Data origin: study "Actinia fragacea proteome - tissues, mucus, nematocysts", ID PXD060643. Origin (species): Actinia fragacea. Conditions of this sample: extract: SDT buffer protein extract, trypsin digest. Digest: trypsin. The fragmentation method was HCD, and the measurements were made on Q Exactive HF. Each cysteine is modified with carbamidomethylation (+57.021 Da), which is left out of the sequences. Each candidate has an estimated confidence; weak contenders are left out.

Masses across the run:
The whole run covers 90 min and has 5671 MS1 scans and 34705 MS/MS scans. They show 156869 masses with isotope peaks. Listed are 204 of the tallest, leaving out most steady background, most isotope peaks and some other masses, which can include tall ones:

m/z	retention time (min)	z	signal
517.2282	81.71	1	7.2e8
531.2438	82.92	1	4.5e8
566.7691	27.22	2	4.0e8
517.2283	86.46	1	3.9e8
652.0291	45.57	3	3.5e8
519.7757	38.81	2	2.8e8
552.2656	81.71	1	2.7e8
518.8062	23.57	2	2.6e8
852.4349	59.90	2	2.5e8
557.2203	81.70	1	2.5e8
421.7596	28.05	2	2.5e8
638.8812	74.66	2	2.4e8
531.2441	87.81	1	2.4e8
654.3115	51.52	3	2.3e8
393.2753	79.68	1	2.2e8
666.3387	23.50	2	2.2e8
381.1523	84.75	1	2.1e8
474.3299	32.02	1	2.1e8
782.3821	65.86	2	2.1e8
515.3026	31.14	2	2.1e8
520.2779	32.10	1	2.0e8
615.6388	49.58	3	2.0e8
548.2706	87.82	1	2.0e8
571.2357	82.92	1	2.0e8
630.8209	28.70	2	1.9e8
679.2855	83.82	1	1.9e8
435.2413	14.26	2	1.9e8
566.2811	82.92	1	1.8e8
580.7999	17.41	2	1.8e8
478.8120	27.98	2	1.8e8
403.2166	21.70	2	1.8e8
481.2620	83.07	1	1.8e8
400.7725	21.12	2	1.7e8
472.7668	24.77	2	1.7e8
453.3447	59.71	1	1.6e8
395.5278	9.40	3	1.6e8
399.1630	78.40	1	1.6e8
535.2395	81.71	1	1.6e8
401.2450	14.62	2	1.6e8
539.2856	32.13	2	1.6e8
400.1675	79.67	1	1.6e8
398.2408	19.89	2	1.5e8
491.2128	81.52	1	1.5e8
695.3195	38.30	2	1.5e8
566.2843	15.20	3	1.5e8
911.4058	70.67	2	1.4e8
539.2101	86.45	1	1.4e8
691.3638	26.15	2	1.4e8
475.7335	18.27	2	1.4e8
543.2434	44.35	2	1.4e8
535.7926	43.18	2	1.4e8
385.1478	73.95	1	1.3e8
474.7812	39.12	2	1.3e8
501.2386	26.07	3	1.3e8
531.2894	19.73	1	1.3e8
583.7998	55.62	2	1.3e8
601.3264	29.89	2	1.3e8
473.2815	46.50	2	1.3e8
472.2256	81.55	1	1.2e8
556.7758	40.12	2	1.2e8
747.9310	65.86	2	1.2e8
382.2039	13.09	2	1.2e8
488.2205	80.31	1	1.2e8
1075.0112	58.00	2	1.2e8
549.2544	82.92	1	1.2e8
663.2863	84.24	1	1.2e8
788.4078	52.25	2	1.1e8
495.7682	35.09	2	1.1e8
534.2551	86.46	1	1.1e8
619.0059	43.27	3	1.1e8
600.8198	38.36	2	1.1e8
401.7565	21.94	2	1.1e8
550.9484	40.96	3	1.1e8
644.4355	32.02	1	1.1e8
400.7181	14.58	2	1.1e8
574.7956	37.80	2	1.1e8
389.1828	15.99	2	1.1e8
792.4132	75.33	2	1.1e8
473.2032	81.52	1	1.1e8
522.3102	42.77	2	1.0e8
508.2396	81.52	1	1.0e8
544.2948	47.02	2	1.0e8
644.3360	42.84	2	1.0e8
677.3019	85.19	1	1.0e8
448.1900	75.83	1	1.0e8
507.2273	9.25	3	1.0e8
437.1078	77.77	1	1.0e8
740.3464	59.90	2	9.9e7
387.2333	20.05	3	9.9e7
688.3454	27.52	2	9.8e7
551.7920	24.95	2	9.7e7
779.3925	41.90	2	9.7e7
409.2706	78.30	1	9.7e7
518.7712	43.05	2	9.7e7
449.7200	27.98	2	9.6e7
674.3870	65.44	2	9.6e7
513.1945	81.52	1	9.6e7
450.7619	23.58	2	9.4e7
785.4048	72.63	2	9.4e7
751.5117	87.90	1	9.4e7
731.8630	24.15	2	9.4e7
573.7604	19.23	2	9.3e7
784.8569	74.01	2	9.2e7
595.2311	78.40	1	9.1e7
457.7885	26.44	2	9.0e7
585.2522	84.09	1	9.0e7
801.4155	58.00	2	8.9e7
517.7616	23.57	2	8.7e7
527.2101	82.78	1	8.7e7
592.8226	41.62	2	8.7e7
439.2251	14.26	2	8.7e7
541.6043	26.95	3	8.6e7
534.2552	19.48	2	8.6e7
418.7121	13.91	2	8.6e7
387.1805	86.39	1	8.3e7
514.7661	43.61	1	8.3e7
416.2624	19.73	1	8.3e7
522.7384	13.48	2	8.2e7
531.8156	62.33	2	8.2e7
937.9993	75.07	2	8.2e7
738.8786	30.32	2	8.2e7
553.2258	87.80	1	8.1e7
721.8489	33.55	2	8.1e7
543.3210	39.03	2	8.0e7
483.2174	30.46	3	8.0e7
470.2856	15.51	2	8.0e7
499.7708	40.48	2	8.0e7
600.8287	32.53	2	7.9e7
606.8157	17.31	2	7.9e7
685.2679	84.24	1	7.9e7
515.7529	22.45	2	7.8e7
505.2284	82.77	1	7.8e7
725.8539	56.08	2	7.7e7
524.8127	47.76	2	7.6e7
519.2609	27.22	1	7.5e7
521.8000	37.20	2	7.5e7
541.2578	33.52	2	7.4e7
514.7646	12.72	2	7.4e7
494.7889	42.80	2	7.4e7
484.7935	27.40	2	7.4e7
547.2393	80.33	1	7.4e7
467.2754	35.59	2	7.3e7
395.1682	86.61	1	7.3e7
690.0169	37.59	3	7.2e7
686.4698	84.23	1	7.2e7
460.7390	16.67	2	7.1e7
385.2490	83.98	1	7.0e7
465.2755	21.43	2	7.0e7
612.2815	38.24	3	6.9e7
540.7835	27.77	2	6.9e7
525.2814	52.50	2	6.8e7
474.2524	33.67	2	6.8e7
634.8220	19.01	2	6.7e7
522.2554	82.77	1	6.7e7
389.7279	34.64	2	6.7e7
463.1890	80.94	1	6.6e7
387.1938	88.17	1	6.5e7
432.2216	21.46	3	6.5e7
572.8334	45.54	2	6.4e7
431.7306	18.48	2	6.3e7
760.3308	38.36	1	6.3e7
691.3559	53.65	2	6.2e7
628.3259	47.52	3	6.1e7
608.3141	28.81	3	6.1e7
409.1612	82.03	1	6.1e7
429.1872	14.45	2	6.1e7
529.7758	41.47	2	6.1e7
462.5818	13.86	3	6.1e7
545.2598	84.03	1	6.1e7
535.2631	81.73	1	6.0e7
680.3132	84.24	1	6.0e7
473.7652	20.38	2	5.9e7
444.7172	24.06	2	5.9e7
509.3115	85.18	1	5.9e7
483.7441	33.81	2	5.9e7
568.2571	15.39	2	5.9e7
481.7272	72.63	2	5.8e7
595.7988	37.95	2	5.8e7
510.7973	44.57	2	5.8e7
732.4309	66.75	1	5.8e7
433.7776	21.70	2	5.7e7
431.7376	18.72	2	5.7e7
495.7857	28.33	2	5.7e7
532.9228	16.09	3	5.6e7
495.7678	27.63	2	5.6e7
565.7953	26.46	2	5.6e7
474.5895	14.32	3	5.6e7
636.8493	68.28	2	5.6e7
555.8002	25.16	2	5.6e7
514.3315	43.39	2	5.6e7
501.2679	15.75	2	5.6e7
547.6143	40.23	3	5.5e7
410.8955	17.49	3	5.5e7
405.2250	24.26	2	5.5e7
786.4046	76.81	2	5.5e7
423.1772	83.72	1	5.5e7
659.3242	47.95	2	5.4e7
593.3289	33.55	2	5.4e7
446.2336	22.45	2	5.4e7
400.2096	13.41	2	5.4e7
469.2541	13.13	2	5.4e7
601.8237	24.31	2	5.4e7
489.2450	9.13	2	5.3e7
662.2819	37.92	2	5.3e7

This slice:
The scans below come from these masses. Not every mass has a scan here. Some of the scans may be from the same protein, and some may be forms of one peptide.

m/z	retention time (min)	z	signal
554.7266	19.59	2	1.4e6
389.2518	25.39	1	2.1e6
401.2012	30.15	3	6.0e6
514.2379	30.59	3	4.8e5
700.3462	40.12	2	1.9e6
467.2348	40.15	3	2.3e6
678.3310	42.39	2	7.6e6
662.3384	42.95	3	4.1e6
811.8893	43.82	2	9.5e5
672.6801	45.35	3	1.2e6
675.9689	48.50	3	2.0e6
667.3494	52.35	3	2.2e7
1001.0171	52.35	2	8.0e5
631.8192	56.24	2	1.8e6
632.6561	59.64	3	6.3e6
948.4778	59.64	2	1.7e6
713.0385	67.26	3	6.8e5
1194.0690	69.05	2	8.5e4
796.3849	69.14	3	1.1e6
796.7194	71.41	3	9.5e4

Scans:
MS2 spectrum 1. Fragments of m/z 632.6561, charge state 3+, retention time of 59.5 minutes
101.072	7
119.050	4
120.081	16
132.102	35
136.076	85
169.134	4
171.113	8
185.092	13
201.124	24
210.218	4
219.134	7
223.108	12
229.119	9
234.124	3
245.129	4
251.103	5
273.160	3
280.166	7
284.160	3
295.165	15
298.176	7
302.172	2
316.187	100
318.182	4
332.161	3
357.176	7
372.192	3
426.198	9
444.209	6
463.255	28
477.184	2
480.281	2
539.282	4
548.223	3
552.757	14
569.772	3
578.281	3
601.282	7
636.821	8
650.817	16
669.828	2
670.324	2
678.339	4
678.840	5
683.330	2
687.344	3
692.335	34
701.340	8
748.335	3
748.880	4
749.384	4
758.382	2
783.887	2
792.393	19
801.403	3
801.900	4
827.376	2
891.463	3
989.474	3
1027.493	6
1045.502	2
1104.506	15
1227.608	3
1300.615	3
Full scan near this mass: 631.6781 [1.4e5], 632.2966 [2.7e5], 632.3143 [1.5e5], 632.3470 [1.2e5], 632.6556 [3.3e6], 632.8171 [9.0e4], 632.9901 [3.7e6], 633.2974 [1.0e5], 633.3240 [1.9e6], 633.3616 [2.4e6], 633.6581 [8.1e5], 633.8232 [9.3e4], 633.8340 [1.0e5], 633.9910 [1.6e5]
Interpreted peaks: immonium Q (101.072) | y1 (132.102) | immonium Y (136.076) | a2 (201.124) | int. SY-28 (223.108) | b2 (229.119) | int. SY (251.103) | int. PVT-18 (280.166) | int. TIS-18 (284.160) | y2 (295.165) | int. PVT (298.176) | int. TIS (302.172) | b3 (357.176) | b4-18 (426.198) | b4 (444.209) | int. SHHD (477.184) | b5-18 (539.282) | b10^2 (552.757) | b11^2 (601.282) | b12^2 (650.817) | b13-18^2 (692.335) | b13^2 (701.340) | b14-18^2 (748.880) | b14-18^2+i (749.384) | b15-18^2 (792.393) | b15^2 (801.403) | b15^2+i (801.900) | b9 (989.474) | b10 (1104.506) | b12 (1300.615)
First choice: DIQSIASHHDPVTISYL - 99%
Protein: Uncharacterized protein LOC116295464 (LOC116295464, A0A6P8HUT7, Actinia tenebrosa)

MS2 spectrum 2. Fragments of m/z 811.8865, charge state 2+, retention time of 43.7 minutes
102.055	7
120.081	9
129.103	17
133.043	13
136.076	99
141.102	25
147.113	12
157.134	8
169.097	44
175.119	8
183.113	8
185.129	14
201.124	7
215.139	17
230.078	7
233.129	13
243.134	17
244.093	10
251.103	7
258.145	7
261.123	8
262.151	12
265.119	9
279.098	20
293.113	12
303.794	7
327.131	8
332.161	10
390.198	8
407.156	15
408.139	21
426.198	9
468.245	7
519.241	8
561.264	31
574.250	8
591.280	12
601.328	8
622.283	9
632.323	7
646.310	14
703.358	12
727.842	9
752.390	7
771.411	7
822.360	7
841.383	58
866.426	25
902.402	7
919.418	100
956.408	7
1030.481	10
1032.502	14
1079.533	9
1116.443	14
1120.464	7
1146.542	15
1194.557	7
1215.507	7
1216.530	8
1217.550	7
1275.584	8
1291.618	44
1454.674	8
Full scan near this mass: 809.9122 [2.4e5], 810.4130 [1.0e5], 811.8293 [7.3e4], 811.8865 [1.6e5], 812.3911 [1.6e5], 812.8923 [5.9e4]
Interpreted peaks: immonium E (102.055) | y1-18 (129.103) | immonium Y (136.076) | y1 (147.113) | a2 (157.134) | b2 (185.129) | y2-18 (258.145) | int. YEN (407.156) | b5-17 (574.250) | b5 (591.280) | y5 (622.283) | y7 (822.360) | y8-17 (902.402) | y8 (919.418) | y9 (1032.502) | y10 (1146.542) | y11 (1275.584)
First choice: IAYENLPAEMNTEK - 90%
Protein: Uncharacterized protein LOC116295464 (LOC116295464, A0A6P8HUT7, Actinia tenebrosa)

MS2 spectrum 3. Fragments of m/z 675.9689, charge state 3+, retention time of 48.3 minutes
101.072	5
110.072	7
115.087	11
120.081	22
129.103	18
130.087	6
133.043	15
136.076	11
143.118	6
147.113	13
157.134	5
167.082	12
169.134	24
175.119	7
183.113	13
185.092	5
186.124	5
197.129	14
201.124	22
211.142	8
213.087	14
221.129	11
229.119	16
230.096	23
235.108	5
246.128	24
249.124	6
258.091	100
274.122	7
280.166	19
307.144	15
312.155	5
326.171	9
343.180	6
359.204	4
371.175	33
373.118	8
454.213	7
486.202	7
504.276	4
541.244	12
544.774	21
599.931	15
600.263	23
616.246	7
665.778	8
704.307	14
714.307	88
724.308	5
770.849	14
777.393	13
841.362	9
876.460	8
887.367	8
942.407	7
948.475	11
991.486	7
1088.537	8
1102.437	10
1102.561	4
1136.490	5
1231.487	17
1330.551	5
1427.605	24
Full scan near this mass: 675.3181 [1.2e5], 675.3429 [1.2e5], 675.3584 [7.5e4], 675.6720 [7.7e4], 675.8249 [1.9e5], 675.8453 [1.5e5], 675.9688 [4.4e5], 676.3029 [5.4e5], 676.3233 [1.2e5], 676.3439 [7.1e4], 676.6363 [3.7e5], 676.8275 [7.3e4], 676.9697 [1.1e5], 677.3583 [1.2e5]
Interpreted peaks: immonium H (110.072) | immonium F (120.081) | y1-18 (129.103) | y1-17 (130.087) | immonium C(cam) (133.043) | immonium Y (136.076) | y1 (147.113) | int. PV-28 (169.134) | int. DP-28 (185.092) | int. PV (197.129) | a2 (201.124) | int. IP (211.142) | int. DP (213.087) | b2 (229.119) | int. PC-28 (230.096) | int. SF (235.108) | int. CI-28 (246.128) | int. PC (258.091) | int. CI (274.122) | y2 (307.144) | b3 (326.171) | int. PCI (371.175) | int. DPC (373.118) | y3 (454.213) | b4 (486.202) | y4 (541.244) | y14^3 (599.931) | y14^3+i (600.263) | y9^2 (616.246) | y10^2 (665.778) | y5 (704.307) | y11^2 (714.307) | int. PVECTH (724.308) | y12^2 (770.849) | b7-18 (777.393) | y6 (841.362) | y7 (942.407) | y8 (1102.437) | y9 (1231.487) | y10 (1330.551) | y11 (1427.605)
First choice: LDPCIPVECTHYSFCK - 99%
Protein: Uncharacterized protein LOC116295464 (LOC116295464, A0A6P8HUT7, Actinia tenebrosa)

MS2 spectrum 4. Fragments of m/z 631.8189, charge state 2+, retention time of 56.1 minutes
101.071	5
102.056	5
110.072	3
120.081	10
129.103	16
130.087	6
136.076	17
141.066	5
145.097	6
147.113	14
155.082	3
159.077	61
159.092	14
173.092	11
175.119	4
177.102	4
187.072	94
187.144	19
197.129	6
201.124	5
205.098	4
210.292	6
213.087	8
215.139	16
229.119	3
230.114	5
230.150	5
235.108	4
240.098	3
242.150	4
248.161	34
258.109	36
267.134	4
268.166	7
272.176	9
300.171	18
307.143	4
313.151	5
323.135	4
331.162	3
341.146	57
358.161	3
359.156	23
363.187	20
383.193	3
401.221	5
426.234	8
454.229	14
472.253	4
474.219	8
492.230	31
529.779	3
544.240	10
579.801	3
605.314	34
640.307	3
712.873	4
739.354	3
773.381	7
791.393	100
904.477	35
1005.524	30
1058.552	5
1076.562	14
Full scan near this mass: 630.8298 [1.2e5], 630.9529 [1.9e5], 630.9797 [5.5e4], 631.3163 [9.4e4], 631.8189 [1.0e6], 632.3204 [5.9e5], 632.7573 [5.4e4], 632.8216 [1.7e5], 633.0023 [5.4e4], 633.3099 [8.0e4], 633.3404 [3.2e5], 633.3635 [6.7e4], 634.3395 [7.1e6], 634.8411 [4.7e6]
Interpreted peaks: immonium E (102.056) | y1-18 (129.103) | y1-17 (130.087) | int. AT-28 (145.097) | y1 (147.113) | int. AT-18 (155.082) | a2 (159.077) | immonium W (159.092) | int. AT (173.092) | b2 (187.072) | int. TI-28 (187.144) | int. TI-18 (197.129) | int. TI (215.139) | a3 (230.114) | y2-18 (230.150) | b3-18 (240.098) | y2 (248.161) | b3 (258.109) | int. IW-28 (272.176) | int. IW (300.171) | a4 (331.162) | b4-18 (341.146) | int. LED (358.161) | b4 (359.156) | y3 (363.187) | int. TIW (401.221) | b5-18 (454.229) | int. ATIW (472.253) | y4-18 (474.219) | y4 (492.230) | y9-18^2 (529.779) | int. WLED (544.240) | y5 (605.314) | b6-18 (640.307) | y6-18 (773.381) | y6 (791.393) | y7 (904.477) | y8 (1005.524) | y9-18 (1058.552) | y9 (1076.562)
First choice: DAATIWLEDTK - 99%
Protein: Uncharacterized protein LOC116295464 (LOC116295464, A0A6P8HUT7, Actinia tenebrosa)

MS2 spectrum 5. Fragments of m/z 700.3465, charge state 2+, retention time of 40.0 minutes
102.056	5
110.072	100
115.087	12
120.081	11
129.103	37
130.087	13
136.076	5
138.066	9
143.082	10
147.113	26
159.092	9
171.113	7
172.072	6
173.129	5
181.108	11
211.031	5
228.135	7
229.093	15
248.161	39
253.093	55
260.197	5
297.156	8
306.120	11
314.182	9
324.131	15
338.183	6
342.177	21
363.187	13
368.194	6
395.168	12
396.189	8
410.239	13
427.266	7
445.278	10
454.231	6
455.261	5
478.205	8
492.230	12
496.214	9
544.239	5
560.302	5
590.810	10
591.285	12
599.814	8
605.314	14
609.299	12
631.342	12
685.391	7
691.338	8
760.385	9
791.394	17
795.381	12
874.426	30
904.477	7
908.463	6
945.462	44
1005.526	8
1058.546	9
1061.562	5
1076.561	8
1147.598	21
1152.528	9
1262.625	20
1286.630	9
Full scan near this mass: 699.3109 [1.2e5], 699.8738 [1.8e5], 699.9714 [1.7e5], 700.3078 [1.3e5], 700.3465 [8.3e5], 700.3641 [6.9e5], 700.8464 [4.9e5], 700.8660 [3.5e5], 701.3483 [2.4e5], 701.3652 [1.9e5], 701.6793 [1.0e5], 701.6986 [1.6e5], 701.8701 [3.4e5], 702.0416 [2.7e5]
Compared with scan 4, this peptide measures about 137.06 Da heavier. The peaks in common include that scan's y2, y3, y4, y5, y6, y7, y8 and y9. Moved by the same mass: scan 4's b2 to 324.131 (b3 here), b3 to 395.168 (b4 here), b4 to 496.214 (b5 here).
Interpreted peaks: immonium E (102.056) | immonium H (110.072) | int. AA-28 (115.087) | y1-18 (129.103) | y1-17 (130.087) | int. AA (143.082) | y1 (147.113) | immonium W (159.092) | y2 (248.161) | b2 (253.093) | b3-18 (306.120) | b3 (324.131) | y3 (363.187) | b4 (395.168) | b5-18 (478.205) | y4 (492.230) | b5 (496.214) | int. WLED (544.239) | b6-18 (591.285) | y5 (605.314) | b6 (609.299) | prec-18^2 (691.338) | y6 (791.394) | b7 (795.381) | y7 (904.477) | b8 (908.463) | y8 (1005.526) | y9-18 (1058.546) | y9 (1076.561) | y10 (1147.598) | b10 (1152.528) | y11 (1262.625)
First choice: HDAATIWLEDTK - 99%
Protein: Uncharacterized protein LOC116295464 (LOC116295464, A0A6P8HUT7, Actinia tenebrosa)

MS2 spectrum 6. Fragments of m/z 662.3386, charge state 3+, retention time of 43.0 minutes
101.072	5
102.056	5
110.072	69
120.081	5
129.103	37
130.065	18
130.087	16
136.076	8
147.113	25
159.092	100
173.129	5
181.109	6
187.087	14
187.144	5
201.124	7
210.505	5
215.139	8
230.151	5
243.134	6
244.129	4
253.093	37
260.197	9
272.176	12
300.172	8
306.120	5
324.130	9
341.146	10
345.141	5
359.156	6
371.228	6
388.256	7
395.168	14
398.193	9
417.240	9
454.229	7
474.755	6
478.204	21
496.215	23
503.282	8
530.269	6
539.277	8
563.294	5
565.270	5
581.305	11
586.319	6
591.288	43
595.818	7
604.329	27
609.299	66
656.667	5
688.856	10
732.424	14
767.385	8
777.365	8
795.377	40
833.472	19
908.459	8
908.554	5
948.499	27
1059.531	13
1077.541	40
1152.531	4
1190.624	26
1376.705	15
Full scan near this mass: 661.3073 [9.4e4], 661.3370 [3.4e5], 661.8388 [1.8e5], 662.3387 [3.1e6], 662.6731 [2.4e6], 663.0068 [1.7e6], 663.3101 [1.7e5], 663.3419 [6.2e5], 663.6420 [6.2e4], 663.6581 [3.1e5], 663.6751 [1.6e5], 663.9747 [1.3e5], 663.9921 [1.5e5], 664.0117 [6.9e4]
Against scan 5, this peptide measures about 585.32 Da heavier. Shared peaks include scan 5's b3, b4, b5, b6, b7, b8, b10 and y1. Shifted by that mass: that scan's y2 to 833.472 (y7 here), y3 to 948.499 (y8 here), y4 to 1077.541 (y9 here), y5 to 1190.624 (y10 here), y6 to 1376.705 (y11 here).
Interpreted peaks: immonium Q (101.072) | immonium E (102.056) | immonium H (110.072) | y1-18 (129.103) | y1-17 (130.087) | y1 (147.113) | immonium W (159.092) | int. TI-28 (187.144) | int. TI (215.139) | int. TK (230.151) | int. LE (243.134) | int. AAT (244.129) | b2 (253.093) | y2 (260.197) | int. IW-28 (272.176) | int. IW (300.172) | b3-18 (306.120) | b3 (324.130) | int. TDQ (345.141) | int. DAAT (359.156) | y3-17 (371.228) | y3 (388.256) | b4 (395.168) | b7^2 (398.193) | y7^2 (417.240) | y8^2 (474.755) | b5-18 (478.204) | b5 (496.215) | y4 (503.282) | y9-18^2 (530.269) | y9^2 (539.277) | a6 (581.305) | y5-18 (586.319) | b6-18 (591.288) | y10^2 (595.818) | y5 (604.329) | b6 (609.299) | prec-17^3 (656.667) | y11^2 (688.856) | y6 (732.424) | a7 (767.385) | b7-18 (777.365) | b7 (795.377) | y7 (833.472) | b8 (908.459) | y8 (948.499) | y9-18 (1059.531) | y9 (1077.541) | b10 (1152.531) | y10 (1190.624) | y11 (1376.705)
First choice: HDAATIWLEDTKTDQLK - 99%
Protein: Uncharacterized protein LOC116295464 (LOC116295464, A0A6P8HUT7, Actinia tenebrosa)

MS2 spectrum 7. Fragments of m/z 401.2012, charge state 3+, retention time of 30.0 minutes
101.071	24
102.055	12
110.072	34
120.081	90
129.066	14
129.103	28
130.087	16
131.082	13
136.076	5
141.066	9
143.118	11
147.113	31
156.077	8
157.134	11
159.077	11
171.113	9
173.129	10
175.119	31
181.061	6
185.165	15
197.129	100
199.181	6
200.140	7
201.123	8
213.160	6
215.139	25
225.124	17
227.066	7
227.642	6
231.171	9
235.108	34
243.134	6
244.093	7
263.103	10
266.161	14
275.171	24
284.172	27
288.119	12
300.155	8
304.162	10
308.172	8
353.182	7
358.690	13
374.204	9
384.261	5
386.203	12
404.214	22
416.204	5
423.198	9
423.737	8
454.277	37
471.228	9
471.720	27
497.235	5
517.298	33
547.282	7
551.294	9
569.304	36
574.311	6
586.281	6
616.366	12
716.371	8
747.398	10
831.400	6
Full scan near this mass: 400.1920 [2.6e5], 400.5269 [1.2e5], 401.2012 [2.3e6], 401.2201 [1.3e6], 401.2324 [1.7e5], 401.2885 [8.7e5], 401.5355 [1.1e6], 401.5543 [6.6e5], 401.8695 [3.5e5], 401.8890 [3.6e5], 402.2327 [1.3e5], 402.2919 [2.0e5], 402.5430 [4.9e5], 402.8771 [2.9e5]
Interpreted peaks: immonium Q (101.071) | a1 (102.055) | immonium H (110.072) | immonium F (120.081) | y1-18 (129.103) | y1-17 (130.087) | int. GI-28 (143.118) | y1 (147.113) | int. GI (171.113) | a2 (215.139) | b2-18 (225.124) | y4^2 (227.642) | int. DF-28 (235.108) | b2 (243.134) | int. QD (244.093) | int. DF (263.103) | y2-18 (266.161) | y2 (284.172) | int. GIH (308.172) | b3-18 (353.182) | y6^2 (358.690) | y7^2 (416.204) | int. DGIH (423.198) | y4 (454.277) | y8-18^2 (471.228) | y8-17^2 (471.720) | y5-18 (551.294) | y5 (569.304) | y6 (716.371) | y7 (831.400)
First choice: ELQDFDGIHK - 60%; or ELQDFDGLHK - 40%
The sequence fits with Ile and with Leu.
Protein: Uncharacterized protein LOC116295464 (LOC116295464, A0A6P8HUT7, Actinia tenebrosa)

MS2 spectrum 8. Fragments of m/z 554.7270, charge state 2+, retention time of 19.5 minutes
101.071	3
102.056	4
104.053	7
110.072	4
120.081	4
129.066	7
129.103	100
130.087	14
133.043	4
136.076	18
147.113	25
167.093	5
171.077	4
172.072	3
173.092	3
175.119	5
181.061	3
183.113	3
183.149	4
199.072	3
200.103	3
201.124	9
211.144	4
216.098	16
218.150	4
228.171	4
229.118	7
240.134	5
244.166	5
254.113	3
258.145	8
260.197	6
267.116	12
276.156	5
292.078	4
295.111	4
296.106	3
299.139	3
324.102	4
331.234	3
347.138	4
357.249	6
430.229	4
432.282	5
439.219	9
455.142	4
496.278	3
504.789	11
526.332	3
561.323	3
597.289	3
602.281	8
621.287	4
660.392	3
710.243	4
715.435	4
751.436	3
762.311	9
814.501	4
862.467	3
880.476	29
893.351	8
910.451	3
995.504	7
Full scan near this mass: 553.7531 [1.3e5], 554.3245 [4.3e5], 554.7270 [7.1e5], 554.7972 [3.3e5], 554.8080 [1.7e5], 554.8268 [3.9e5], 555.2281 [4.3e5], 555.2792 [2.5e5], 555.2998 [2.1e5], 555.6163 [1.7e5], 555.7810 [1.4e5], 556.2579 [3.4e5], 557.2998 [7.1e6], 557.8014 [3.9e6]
Interpreted peaks: immonium E (102.056) | immonium M (104.053) | y1-18 (129.103) | y1-17 (130.087) | immonium C(cam) (133.043) | immonium Y (136.076) | y1 (147.113) | b2-17 (199.072) | b2 (216.098) | y2-18 (258.145) | y2 (276.156) | b3 (347.138) | y3 (439.219) | int. MCY (455.142) | y4 (602.281) | y5 (762.311) | y6 (893.351)
First choice: TNMCYYEK - 99%
Protein: Uncharacterized protein LOC116295464 (LOC116295464, A0A6P8HUT7, Actinia tenebrosa)

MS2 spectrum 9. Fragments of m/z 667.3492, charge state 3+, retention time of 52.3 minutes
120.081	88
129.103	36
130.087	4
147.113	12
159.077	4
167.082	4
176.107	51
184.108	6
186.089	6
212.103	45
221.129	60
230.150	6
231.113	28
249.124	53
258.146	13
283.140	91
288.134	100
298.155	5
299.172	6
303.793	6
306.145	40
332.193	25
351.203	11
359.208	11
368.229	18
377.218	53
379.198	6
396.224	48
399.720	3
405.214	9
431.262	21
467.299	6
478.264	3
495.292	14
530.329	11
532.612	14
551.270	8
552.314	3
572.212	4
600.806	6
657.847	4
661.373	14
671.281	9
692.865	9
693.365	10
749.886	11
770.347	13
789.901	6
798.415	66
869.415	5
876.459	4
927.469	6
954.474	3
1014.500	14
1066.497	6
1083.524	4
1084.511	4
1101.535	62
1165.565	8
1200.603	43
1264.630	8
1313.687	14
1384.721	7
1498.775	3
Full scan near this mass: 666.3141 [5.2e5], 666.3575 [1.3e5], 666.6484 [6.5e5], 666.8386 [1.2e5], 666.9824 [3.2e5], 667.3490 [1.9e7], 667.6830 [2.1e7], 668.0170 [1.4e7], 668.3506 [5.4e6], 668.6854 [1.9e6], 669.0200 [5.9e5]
Interpreted peaks: immonium F (120.081) | y1-18 (129.103) | y1-17 (130.087) | y1 (147.113) | int. TG (159.077) | int. PN-28 (184.108) | int. NA (186.089) | int. PN (212.103) | a2 (221.129) | b2-18 (231.113) | b2 (249.124) | y2-17 (258.146) | int. PNA (283.140) | b3-18 (288.134) | int. NAL (299.172) | b3 (306.145) | y3 (332.193) | a4 (377.218) | int. PNAL (396.224) | y7^2 (399.720) | b4 (405.214) | y4 (431.262) | int. PNALV (495.292) | y5 (530.329) | y10^2 (551.270) | y11^2 (600.806) | y6 (661.373) | y13^2 (692.865) | y13^2+i (693.365) | y14^2 (749.886) | y15-17^2 (789.901) | y17^2 (876.459) | y8 (927.469) | y9 (1014.500) | y10-18 (1083.524) | y10-17 (1084.511) | y10 (1101.535) | y11 (1200.603) | y12 (1313.687) | y13 (1384.721) | y14 (1498.775)
First choice: FTGVPNALVSSEHMVVGQK - 99%
Protein: Uncharacterized protein LOC116295464 (LOC116295464, A0A6P8HUT7, Actinia tenebrosa)

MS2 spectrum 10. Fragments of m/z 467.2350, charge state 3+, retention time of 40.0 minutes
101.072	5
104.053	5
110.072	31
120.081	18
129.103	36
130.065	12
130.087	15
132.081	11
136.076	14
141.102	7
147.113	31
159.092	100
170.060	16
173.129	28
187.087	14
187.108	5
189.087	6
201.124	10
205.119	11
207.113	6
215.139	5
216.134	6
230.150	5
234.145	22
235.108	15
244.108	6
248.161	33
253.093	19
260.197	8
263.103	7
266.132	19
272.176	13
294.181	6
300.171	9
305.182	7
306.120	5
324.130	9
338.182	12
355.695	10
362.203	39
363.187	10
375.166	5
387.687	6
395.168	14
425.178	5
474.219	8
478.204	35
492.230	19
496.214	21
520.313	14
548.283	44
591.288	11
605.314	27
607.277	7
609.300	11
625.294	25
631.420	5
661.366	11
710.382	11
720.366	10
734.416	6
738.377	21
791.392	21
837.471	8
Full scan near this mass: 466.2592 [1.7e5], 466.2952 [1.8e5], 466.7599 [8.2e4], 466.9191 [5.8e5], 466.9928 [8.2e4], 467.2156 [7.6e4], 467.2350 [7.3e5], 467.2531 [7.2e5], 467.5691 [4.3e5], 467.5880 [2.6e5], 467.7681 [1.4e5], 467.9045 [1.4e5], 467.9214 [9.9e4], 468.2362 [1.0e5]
The same neutral mass as scan 5, in a different charge state and at about the same time. The peaks in common include that scan's b5, b6, y1, y2, y3, y4, y5 and y6.
Interpreted peaks: immonium H (110.072) | y1-18 (129.103) | y1-17 (130.087) | y1 (147.113) | immonium W (159.092) | int. TI (215.139) | y2-18 (230.150) | y2 (248.161) | b2 (253.093) | int. IW-28 (272.176) | int. IW (300.171) | b3-18 (306.120) | b3 (324.130) | y3 (363.187) | y6-17^2 (387.687) | b4 (395.168) | y4-18 (474.219) | b5-18 (478.204) | y4 (492.230) | b5 (496.214) | b6-18 (591.288) | y5 (605.314) | b6 (609.300) | y6 (791.392)
First choice: HDAATIWLEDTK - 99%
Protein: Uncharacterized protein LOC116295464 (LOC116295464, A0A6P8HUT7, Actinia tenebrosa)

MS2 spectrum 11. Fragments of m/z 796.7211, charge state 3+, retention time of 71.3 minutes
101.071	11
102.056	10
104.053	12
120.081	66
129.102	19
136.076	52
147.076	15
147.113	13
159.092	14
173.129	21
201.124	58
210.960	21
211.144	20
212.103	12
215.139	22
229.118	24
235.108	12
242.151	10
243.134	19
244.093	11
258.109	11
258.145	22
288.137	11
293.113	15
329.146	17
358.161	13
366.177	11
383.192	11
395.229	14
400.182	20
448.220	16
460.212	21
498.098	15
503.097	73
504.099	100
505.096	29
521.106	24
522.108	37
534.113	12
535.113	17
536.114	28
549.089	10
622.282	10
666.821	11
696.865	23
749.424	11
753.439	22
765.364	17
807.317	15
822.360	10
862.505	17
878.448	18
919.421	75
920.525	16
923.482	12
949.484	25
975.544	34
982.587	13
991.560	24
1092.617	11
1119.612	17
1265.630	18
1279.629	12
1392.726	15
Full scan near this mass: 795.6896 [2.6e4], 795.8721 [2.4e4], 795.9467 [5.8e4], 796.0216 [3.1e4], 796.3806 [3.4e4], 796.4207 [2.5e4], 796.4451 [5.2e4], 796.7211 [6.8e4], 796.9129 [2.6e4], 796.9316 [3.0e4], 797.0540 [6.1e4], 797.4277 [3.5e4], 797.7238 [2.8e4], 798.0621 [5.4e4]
Interpreted peaks: immonium E (102.056) | immonium M (104.053) | y1-18 (129.102) | immonium Y (136.076) | y1 (147.113) | immonium W (159.092) | a2 (201.124) | b2 (229.118) | y2-18 (258.145) | b3 (366.177) | b6^2 (383.192) | y8^2 (460.212) | y5 (622.282) | b6 (765.364) | y7 (822.360) | b7 (878.448) | y8 (919.421) | b8 (949.484)
First choice: DIHVNWIAYENLPAEMNTEK with an M+1 precursor - 90%
Protein: Uncharacterized protein LOC116295464 (LOC116295464, A0A6P8HUT7, Actinia tenebrosa)

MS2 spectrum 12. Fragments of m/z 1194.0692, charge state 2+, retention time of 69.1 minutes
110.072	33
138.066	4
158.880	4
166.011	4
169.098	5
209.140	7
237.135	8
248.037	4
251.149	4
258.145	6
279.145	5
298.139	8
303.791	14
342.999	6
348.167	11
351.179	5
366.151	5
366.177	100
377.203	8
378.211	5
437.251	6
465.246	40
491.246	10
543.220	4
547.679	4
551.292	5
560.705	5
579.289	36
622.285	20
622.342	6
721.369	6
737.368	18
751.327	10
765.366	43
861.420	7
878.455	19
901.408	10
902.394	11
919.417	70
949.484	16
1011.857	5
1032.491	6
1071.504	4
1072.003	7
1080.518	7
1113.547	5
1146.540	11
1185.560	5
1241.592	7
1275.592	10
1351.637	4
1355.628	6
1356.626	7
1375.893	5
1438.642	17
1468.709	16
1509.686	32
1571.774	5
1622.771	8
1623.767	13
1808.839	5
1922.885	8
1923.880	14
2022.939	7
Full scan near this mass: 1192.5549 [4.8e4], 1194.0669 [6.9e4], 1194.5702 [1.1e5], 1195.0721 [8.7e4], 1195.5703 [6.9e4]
Compared with scan 2, the neutral mass is about 764.37 Da heavier. Recurring here: scan 2's y5, y8, y9, y10 and y11. Shifted by that mass: that scan's b2 to 949.484 (b8 here), b5 to 1355.628 (b11 here).
Interpreted peaks: immonium H (110.072) | int. PA (169.098) | int. HV-28 (209.140) | int. HV (237.135) | int. IH (251.149) | y2-18 (258.145) | int. PAE (298.139) | b3-18 (348.167) | int. HVN (351.179) | b3 (366.177) | y3 (377.203) | a4 (437.251) | b4 (465.246) | y4 (491.246) | int. PAEMN (543.220) | a5 (551.292) | b5 (579.289) | y5 (622.285) | a6 (737.368) | y6 (751.327) | b6 (765.366) | b7-17 (861.420) | b7 (878.455) | y8-18 (901.408) | y8-17 (902.394) | y8 (919.417) | b8 (949.484) | y9 (1032.491) | y18-17^2 (1071.504) | y18-17^2+i (1072.003) | y10 (1146.540) | prec-17^2 (1185.560) | b10 (1241.592) | y11 (1275.592) | b11 (1355.628) | b11+i (1356.626) | y12 (1438.642) | b12 (1468.709) | y13 (1509.686) | y14 (1622.771) | y14+i (1623.767) | y15 (1808.839) | y16 (1922.885) | y16+i (1923.880)
First choice: DIHVNWIAYENLPAEMNTEK - 99%
Protein: Uncharacterized protein LOC116295464 (LOC116295464, A0A6P8HUT7, Actinia tenebrosa)

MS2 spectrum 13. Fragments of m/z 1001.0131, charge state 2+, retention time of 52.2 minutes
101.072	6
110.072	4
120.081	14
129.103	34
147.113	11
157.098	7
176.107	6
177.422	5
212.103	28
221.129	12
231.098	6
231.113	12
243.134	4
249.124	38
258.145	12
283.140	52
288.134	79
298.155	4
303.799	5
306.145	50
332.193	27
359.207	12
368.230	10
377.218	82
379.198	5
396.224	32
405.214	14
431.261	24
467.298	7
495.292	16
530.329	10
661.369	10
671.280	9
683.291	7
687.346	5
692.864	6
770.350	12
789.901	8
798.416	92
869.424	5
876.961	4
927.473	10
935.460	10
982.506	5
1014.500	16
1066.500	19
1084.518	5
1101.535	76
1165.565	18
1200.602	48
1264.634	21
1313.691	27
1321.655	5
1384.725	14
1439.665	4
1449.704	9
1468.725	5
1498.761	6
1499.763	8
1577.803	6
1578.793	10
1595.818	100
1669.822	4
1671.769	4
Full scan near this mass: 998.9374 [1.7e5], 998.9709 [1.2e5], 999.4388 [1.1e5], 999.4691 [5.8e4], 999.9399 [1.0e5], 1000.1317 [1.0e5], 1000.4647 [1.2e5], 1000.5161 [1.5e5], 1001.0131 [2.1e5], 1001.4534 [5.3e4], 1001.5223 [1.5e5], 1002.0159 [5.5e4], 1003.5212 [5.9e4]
Interpreted peaks: immonium Q (101.072) | immonium H (110.072) | immonium F (120.081) | y1-18 (129.103) | y1 (147.113) | int. GV (157.098) | int. PN (212.103) | a2 (221.129) | b2-18 (231.113) | b2 (249.124) | y2-17 (258.145) | int. PNA (283.140) | b3-18 (288.134) | b3 (306.145) | y3 (332.193) | a4 (377.218) | int. PNAL (396.224) | b4 (405.214) | y4 (431.261) | int. PNALV (495.292) | y5 (530.329) | y6 (661.369) | b7 (687.346) | y13^2 (692.864) | y15-17^2 (789.901) | y8 (927.473) | y9 (1014.500) | y10-17 (1084.518) | y10 (1101.535) | y11 (1200.602) | y12 (1313.691) | b13-18 (1321.655) | y13 (1384.725) | y14 (1498.761) | y14+i (1499.763) | y15-18 (1577.803) | y15-17 (1578.793) | y15 (1595.818)
First choice: FTGVPNALVSSEHMVVGQK with an M+1 precursor - 90%
Protein: Uncharacterized protein LOC116295464 (LOC116295464, A0A6P8HUT7, Actinia tenebrosa)

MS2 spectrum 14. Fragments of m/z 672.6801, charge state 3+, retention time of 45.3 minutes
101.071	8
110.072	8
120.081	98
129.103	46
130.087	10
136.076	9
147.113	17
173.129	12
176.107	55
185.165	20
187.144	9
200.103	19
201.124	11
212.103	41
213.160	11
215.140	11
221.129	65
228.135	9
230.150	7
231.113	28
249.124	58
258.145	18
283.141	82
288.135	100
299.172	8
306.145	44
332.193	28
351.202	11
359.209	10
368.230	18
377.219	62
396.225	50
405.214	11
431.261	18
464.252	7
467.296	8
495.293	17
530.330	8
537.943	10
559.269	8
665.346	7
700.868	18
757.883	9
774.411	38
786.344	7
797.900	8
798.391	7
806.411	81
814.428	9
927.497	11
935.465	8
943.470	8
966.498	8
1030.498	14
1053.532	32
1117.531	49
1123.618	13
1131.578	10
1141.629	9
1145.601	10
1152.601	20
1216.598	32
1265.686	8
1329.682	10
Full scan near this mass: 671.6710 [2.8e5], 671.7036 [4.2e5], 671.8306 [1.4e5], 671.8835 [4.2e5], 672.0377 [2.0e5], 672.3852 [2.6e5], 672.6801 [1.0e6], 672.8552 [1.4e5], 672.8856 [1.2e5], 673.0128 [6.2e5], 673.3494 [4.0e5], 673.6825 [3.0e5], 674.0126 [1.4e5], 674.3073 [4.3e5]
Against scan 9, the neutral mass is about 15.99 Da heavier. The peaks in common include scan 9's b2, b3, b4, y1, y3, y4 and y5. Shifted by that mass, divided by the ion's charge: that scan's y8 to 943.470, y9 to 1030.498, y10 to 1117.531, y10^2 to 559.269, y11 to 1216.598.
Interpreted peaks: immonium Q (101.071) | immonium H (110.072) | immonium F (120.081) | y1-18 (129.103) | y1-17 (130.087) | y1 (147.113) | int. LV-28 (185.165) | int. PN (212.103) | int. LV (213.160) | a2 (221.129) | b2-18 (231.113) | b2 (249.124) | y2-17 (258.145) | int. PNA (283.141) | b3-18 (288.135) | int. NAL (299.172) | b3 (306.145) | y3 (332.193) | a4 (377.219) | int. PNAL (396.225) | b4 (405.214) | y4 (431.261) | int. PNALV (495.293) | y5 (530.330) | y10^2 (559.269) | y12^2 (665.346) | y13^2 (700.868) | y14^2 (757.883) | y15-64^2 (774.411) | y15-17^2 (797.900) | y15^2 (806.411) | y7 (814.428) | b18^2 (935.465) | y8 (943.470) | y9-64 (966.498) | y9 (1030.498) | y10-64 (1053.532) | y10 (1117.531) | y11-64 (1152.601) | y11 (1216.598) | y12-64 (1265.686) | y12 (1329.682)
First choice: FTGVPNALVSSEHM(+15.99)VVGQK - 99%
Protein: Uncharacterized protein LOC116295464 (LOC116295464, A0A6P8HUT7, Actinia tenebrosa)

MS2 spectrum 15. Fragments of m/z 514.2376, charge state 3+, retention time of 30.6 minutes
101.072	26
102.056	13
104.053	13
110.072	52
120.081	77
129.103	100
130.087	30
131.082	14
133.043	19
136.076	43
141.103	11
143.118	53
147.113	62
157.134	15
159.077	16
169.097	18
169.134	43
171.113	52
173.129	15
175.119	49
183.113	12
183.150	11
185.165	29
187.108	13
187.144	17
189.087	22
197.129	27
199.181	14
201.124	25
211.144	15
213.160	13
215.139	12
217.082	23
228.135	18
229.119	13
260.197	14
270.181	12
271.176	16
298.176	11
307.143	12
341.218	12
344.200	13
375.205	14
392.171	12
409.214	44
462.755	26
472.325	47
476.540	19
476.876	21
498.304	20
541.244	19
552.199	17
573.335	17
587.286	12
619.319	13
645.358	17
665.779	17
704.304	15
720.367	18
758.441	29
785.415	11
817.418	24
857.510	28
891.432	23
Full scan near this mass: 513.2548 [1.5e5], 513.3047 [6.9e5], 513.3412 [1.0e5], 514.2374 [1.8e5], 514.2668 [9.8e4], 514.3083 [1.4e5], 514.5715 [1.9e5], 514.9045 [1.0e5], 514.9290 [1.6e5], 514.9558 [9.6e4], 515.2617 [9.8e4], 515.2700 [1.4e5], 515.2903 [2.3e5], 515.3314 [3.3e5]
Against scan 3, this peptide measures about 485.19 Da lighter. The peaks in common include scan 3's y1, y2, y4, y5 and y10^2.
Interpreted peaks: immonium E (102.056) | immonium H (110.072) | immonium F (120.081) | y1-18 (129.103) | y1-17 (130.087) | immonium C(cam) (133.043) | immonium Y (136.076) | y1 (147.113) | a2 (183.150) | b2 (211.144) | y2 (307.143) | y11^3 (476.540) | y11^3+i (476.876) | y4 (541.244) | y10^2 (665.779) | y5 (704.304)
First choice: IPVECTHYSFCK - 75%; or something else - 25%
Protein: Uncharacterized protein LOC116295464 (LOC116295464, A0A6P8HUT7, Actinia tenebrosa), if the peptide is right

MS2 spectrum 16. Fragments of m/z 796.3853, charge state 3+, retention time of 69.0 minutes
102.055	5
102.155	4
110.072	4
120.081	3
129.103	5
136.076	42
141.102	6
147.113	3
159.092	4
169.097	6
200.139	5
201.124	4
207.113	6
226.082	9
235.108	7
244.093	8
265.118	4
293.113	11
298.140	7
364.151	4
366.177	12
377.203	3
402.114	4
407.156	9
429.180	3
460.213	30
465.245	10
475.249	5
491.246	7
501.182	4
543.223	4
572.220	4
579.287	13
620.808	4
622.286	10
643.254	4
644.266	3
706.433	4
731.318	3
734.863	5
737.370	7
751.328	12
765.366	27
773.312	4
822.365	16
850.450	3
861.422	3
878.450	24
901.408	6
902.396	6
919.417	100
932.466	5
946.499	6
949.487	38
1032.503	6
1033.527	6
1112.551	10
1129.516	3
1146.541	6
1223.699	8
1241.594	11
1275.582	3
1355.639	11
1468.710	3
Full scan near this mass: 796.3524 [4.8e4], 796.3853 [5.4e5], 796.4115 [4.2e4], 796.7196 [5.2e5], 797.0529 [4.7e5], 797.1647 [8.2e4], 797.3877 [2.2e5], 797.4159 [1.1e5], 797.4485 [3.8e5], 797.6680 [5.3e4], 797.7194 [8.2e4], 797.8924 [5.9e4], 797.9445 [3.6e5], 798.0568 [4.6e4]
The same neutral mass as scan 12, in a different charge state and at about the same time. Shared peaks include scan 12's y3, y4, y5, y6, y8, y9, y10 and y11.
Interpreted peaks: immonium E (102.055) | immonium H (110.072) | y1-18 (129.103) | immonium Y (136.076) | int. PA-28 (141.102) | y1 (147.113) | immonium W (159.092) | int. PA (169.097) | a2 (201.124) | int. AY-28 (207.113) | int. EN-18 (226.082) | int. AY (235.108) | int. EN (244.093) | int. YE-28 (265.118) | int. YE (293.113) | int. PAE (298.140) | int. AYE (364.151) | b3 (366.177) | y3 (377.203) | int. YEN (407.156) | int. PAEM (429.180) | y8^2 (460.213) | b4 (465.245) | b8^2 (475.249) | y4 (491.246) | int. PAEMN (543.223) | b5 (579.287) | y5 (622.286) | int. PAEMNT (644.266) | b12^2 (734.863) | a6 (737.370) | y6 (751.328) | b6 (765.366) | y7 (822.365) | a7 (850.450) | b7-17 (861.422) | b7 (878.450) | y8-18 (901.408) | y8-17 (902.396) | y8 (919.417) | b8-17 (932.466) | b8 (949.487) | y9 (1032.503) | b9 (1112.551) | y10-17 (1129.516) | y10 (1146.541) | b10 (1241.594) | y11 (1275.582) | b11 (1355.639) | b12 (1468.710)
First choice: DIHVNWIAYENLPAEMNTEK - 99%
Protein: Uncharacterized protein LOC116295464 (LOC116295464, A0A6P8HUT7, Actinia tenebrosa)

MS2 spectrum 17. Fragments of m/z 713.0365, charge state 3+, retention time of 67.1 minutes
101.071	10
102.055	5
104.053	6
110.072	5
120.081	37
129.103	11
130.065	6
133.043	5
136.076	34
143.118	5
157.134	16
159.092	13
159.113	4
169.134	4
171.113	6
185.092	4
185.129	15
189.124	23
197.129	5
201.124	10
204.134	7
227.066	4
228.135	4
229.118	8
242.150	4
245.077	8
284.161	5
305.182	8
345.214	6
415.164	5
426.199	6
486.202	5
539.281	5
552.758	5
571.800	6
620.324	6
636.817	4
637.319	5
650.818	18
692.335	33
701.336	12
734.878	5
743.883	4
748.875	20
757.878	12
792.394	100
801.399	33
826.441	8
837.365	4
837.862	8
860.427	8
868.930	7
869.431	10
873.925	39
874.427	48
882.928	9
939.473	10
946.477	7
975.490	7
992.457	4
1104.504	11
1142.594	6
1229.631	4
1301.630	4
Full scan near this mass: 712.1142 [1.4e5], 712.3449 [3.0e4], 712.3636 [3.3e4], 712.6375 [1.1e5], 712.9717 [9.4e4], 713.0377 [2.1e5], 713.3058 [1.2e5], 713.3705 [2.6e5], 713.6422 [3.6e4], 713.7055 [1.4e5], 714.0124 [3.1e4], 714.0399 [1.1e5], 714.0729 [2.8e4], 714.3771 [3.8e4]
Relative to scan 1, this peptide measures about 241.14 Da heavier. Recurring here: that scan's b2, b10, b10^2, b12^2, b13^2 and b15^2.
Interpreted peaks: immonium Q (101.071) | immonium H (110.072) | immonium Y (136.076) | int. IA-28 (157.134) | int. PV-28 (169.134) | y2-18 (171.113) | int. IA (185.129) | y2 (189.124) | int. PV (197.129) | a2 (201.124) | b2 (229.118) | y3-18 (242.150) | b4-18 (426.199) | b5-18 (539.281) | b10^2 (552.758) | b12^2 (650.818) | b13-18^2 (692.335) | b13^2 (701.336) | b14-18^2 (748.875) | b14^2 (757.878) | b15-18^2 (792.394) | b15^2 (801.399) | b16-18^2 (873.925) | b16-17^2 (874.427) | b16^2 (882.928) | b17^2 (939.473) | y18-17^2 (946.477) | b10 (1104.504)
First choice: DIQSIASHHDPVTISYLAIG - 90%
Protein: Uncharacterized protein LOC116295464 (LOC116295464, A0A6P8HUT7, Actinia tenebrosa)

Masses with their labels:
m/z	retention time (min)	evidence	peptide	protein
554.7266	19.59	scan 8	TNMCYYEK	Uncharacterized protein LOC116295464 (A0A6P8HUT7)
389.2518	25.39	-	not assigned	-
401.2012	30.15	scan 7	ELQDFDGIHK (I or L uncertain)	Uncharacterized protein LOC116295464 (A0A6P8HUT7)
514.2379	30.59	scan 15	IPVECTHYSFCK (uncertain)	Uncharacterized protein LOC116295464 (A0A6P8HUT7), if the peptide is right
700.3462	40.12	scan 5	HDAATIWLEDTK	Uncharacterized protein LOC116295464 (A0A6P8HUT7)
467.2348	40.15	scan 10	HDAATIWLEDTK	Uncharacterized protein LOC116295464 (A0A6P8HUT7)
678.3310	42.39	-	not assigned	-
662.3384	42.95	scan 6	HDAATIWLEDTKTDQLK	Uncharacterized protein LOC116295464 (A0A6P8HUT7)
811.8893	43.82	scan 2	IAYENLPAEMNTEK	Uncharacterized protein LOC116295464 (A0A6P8HUT7)
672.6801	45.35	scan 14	FTGVPNALVSSEHM(+15.99)VVGQK	Uncharacterized protein LOC116295464 (A0A6P8HUT7)
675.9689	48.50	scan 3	LDPCIPVECTHYSFCK	Uncharacterized protein LOC116295464 (A0A6P8HUT7)
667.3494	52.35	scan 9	FTGVPNALVSSEHMVVGQK	Uncharacterized protein LOC116295464 (A0A6P8HUT7)
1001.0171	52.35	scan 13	FTGVPNALVSSEHMVVGQK with an M+1 precursor	Uncharacterized protein LOC116295464 (A0A6P8HUT7)
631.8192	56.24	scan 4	DAATIWLEDTK	Uncharacterized protein LOC116295464 (A0A6P8HUT7)
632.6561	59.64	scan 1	DIQSIASHHDPVTISYL	Uncharacterized protein LOC116295464 (A0A6P8HUT7)
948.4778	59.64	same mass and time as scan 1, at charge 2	DIQSIASHHDPVTISYL	Uncharacterized protein LOC116295464 (A0A6P8HUT7)
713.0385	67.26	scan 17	DIQSIASHHDPVTISYLAIG	Uncharacterized protein LOC116295464 (A0A6P8HUT7)
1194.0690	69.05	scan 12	DIHVNWIAYENLPAEMNTEK	Uncharacterized protein LOC116295464 (A0A6P8HUT7)
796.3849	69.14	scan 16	DIHVNWIAYENLPAEMNTEK	Uncharacterized protein LOC116295464 (A0A6P8HUT7)
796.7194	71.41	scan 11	DIHVNWIAYENLPAEMNTEK with an M+1 precursor	Uncharacterized protein LOC116295464 (A0A6P8HUT7)

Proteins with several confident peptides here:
- Scans 1, 2, 3, 4, 5, 6, 7, 8, 9, 10, 11, 12, 13, 14, 16 and 17: 11 peptides of Uncharacterized protein LOC116295464 (LOC116295464, A0A6P8HUT7, Actinia tenebrosa). These scans cover residues 283-302, 304-319, 350-357, 503-538 and 543-572 of its 680 residues. Scan 15 may belong here too.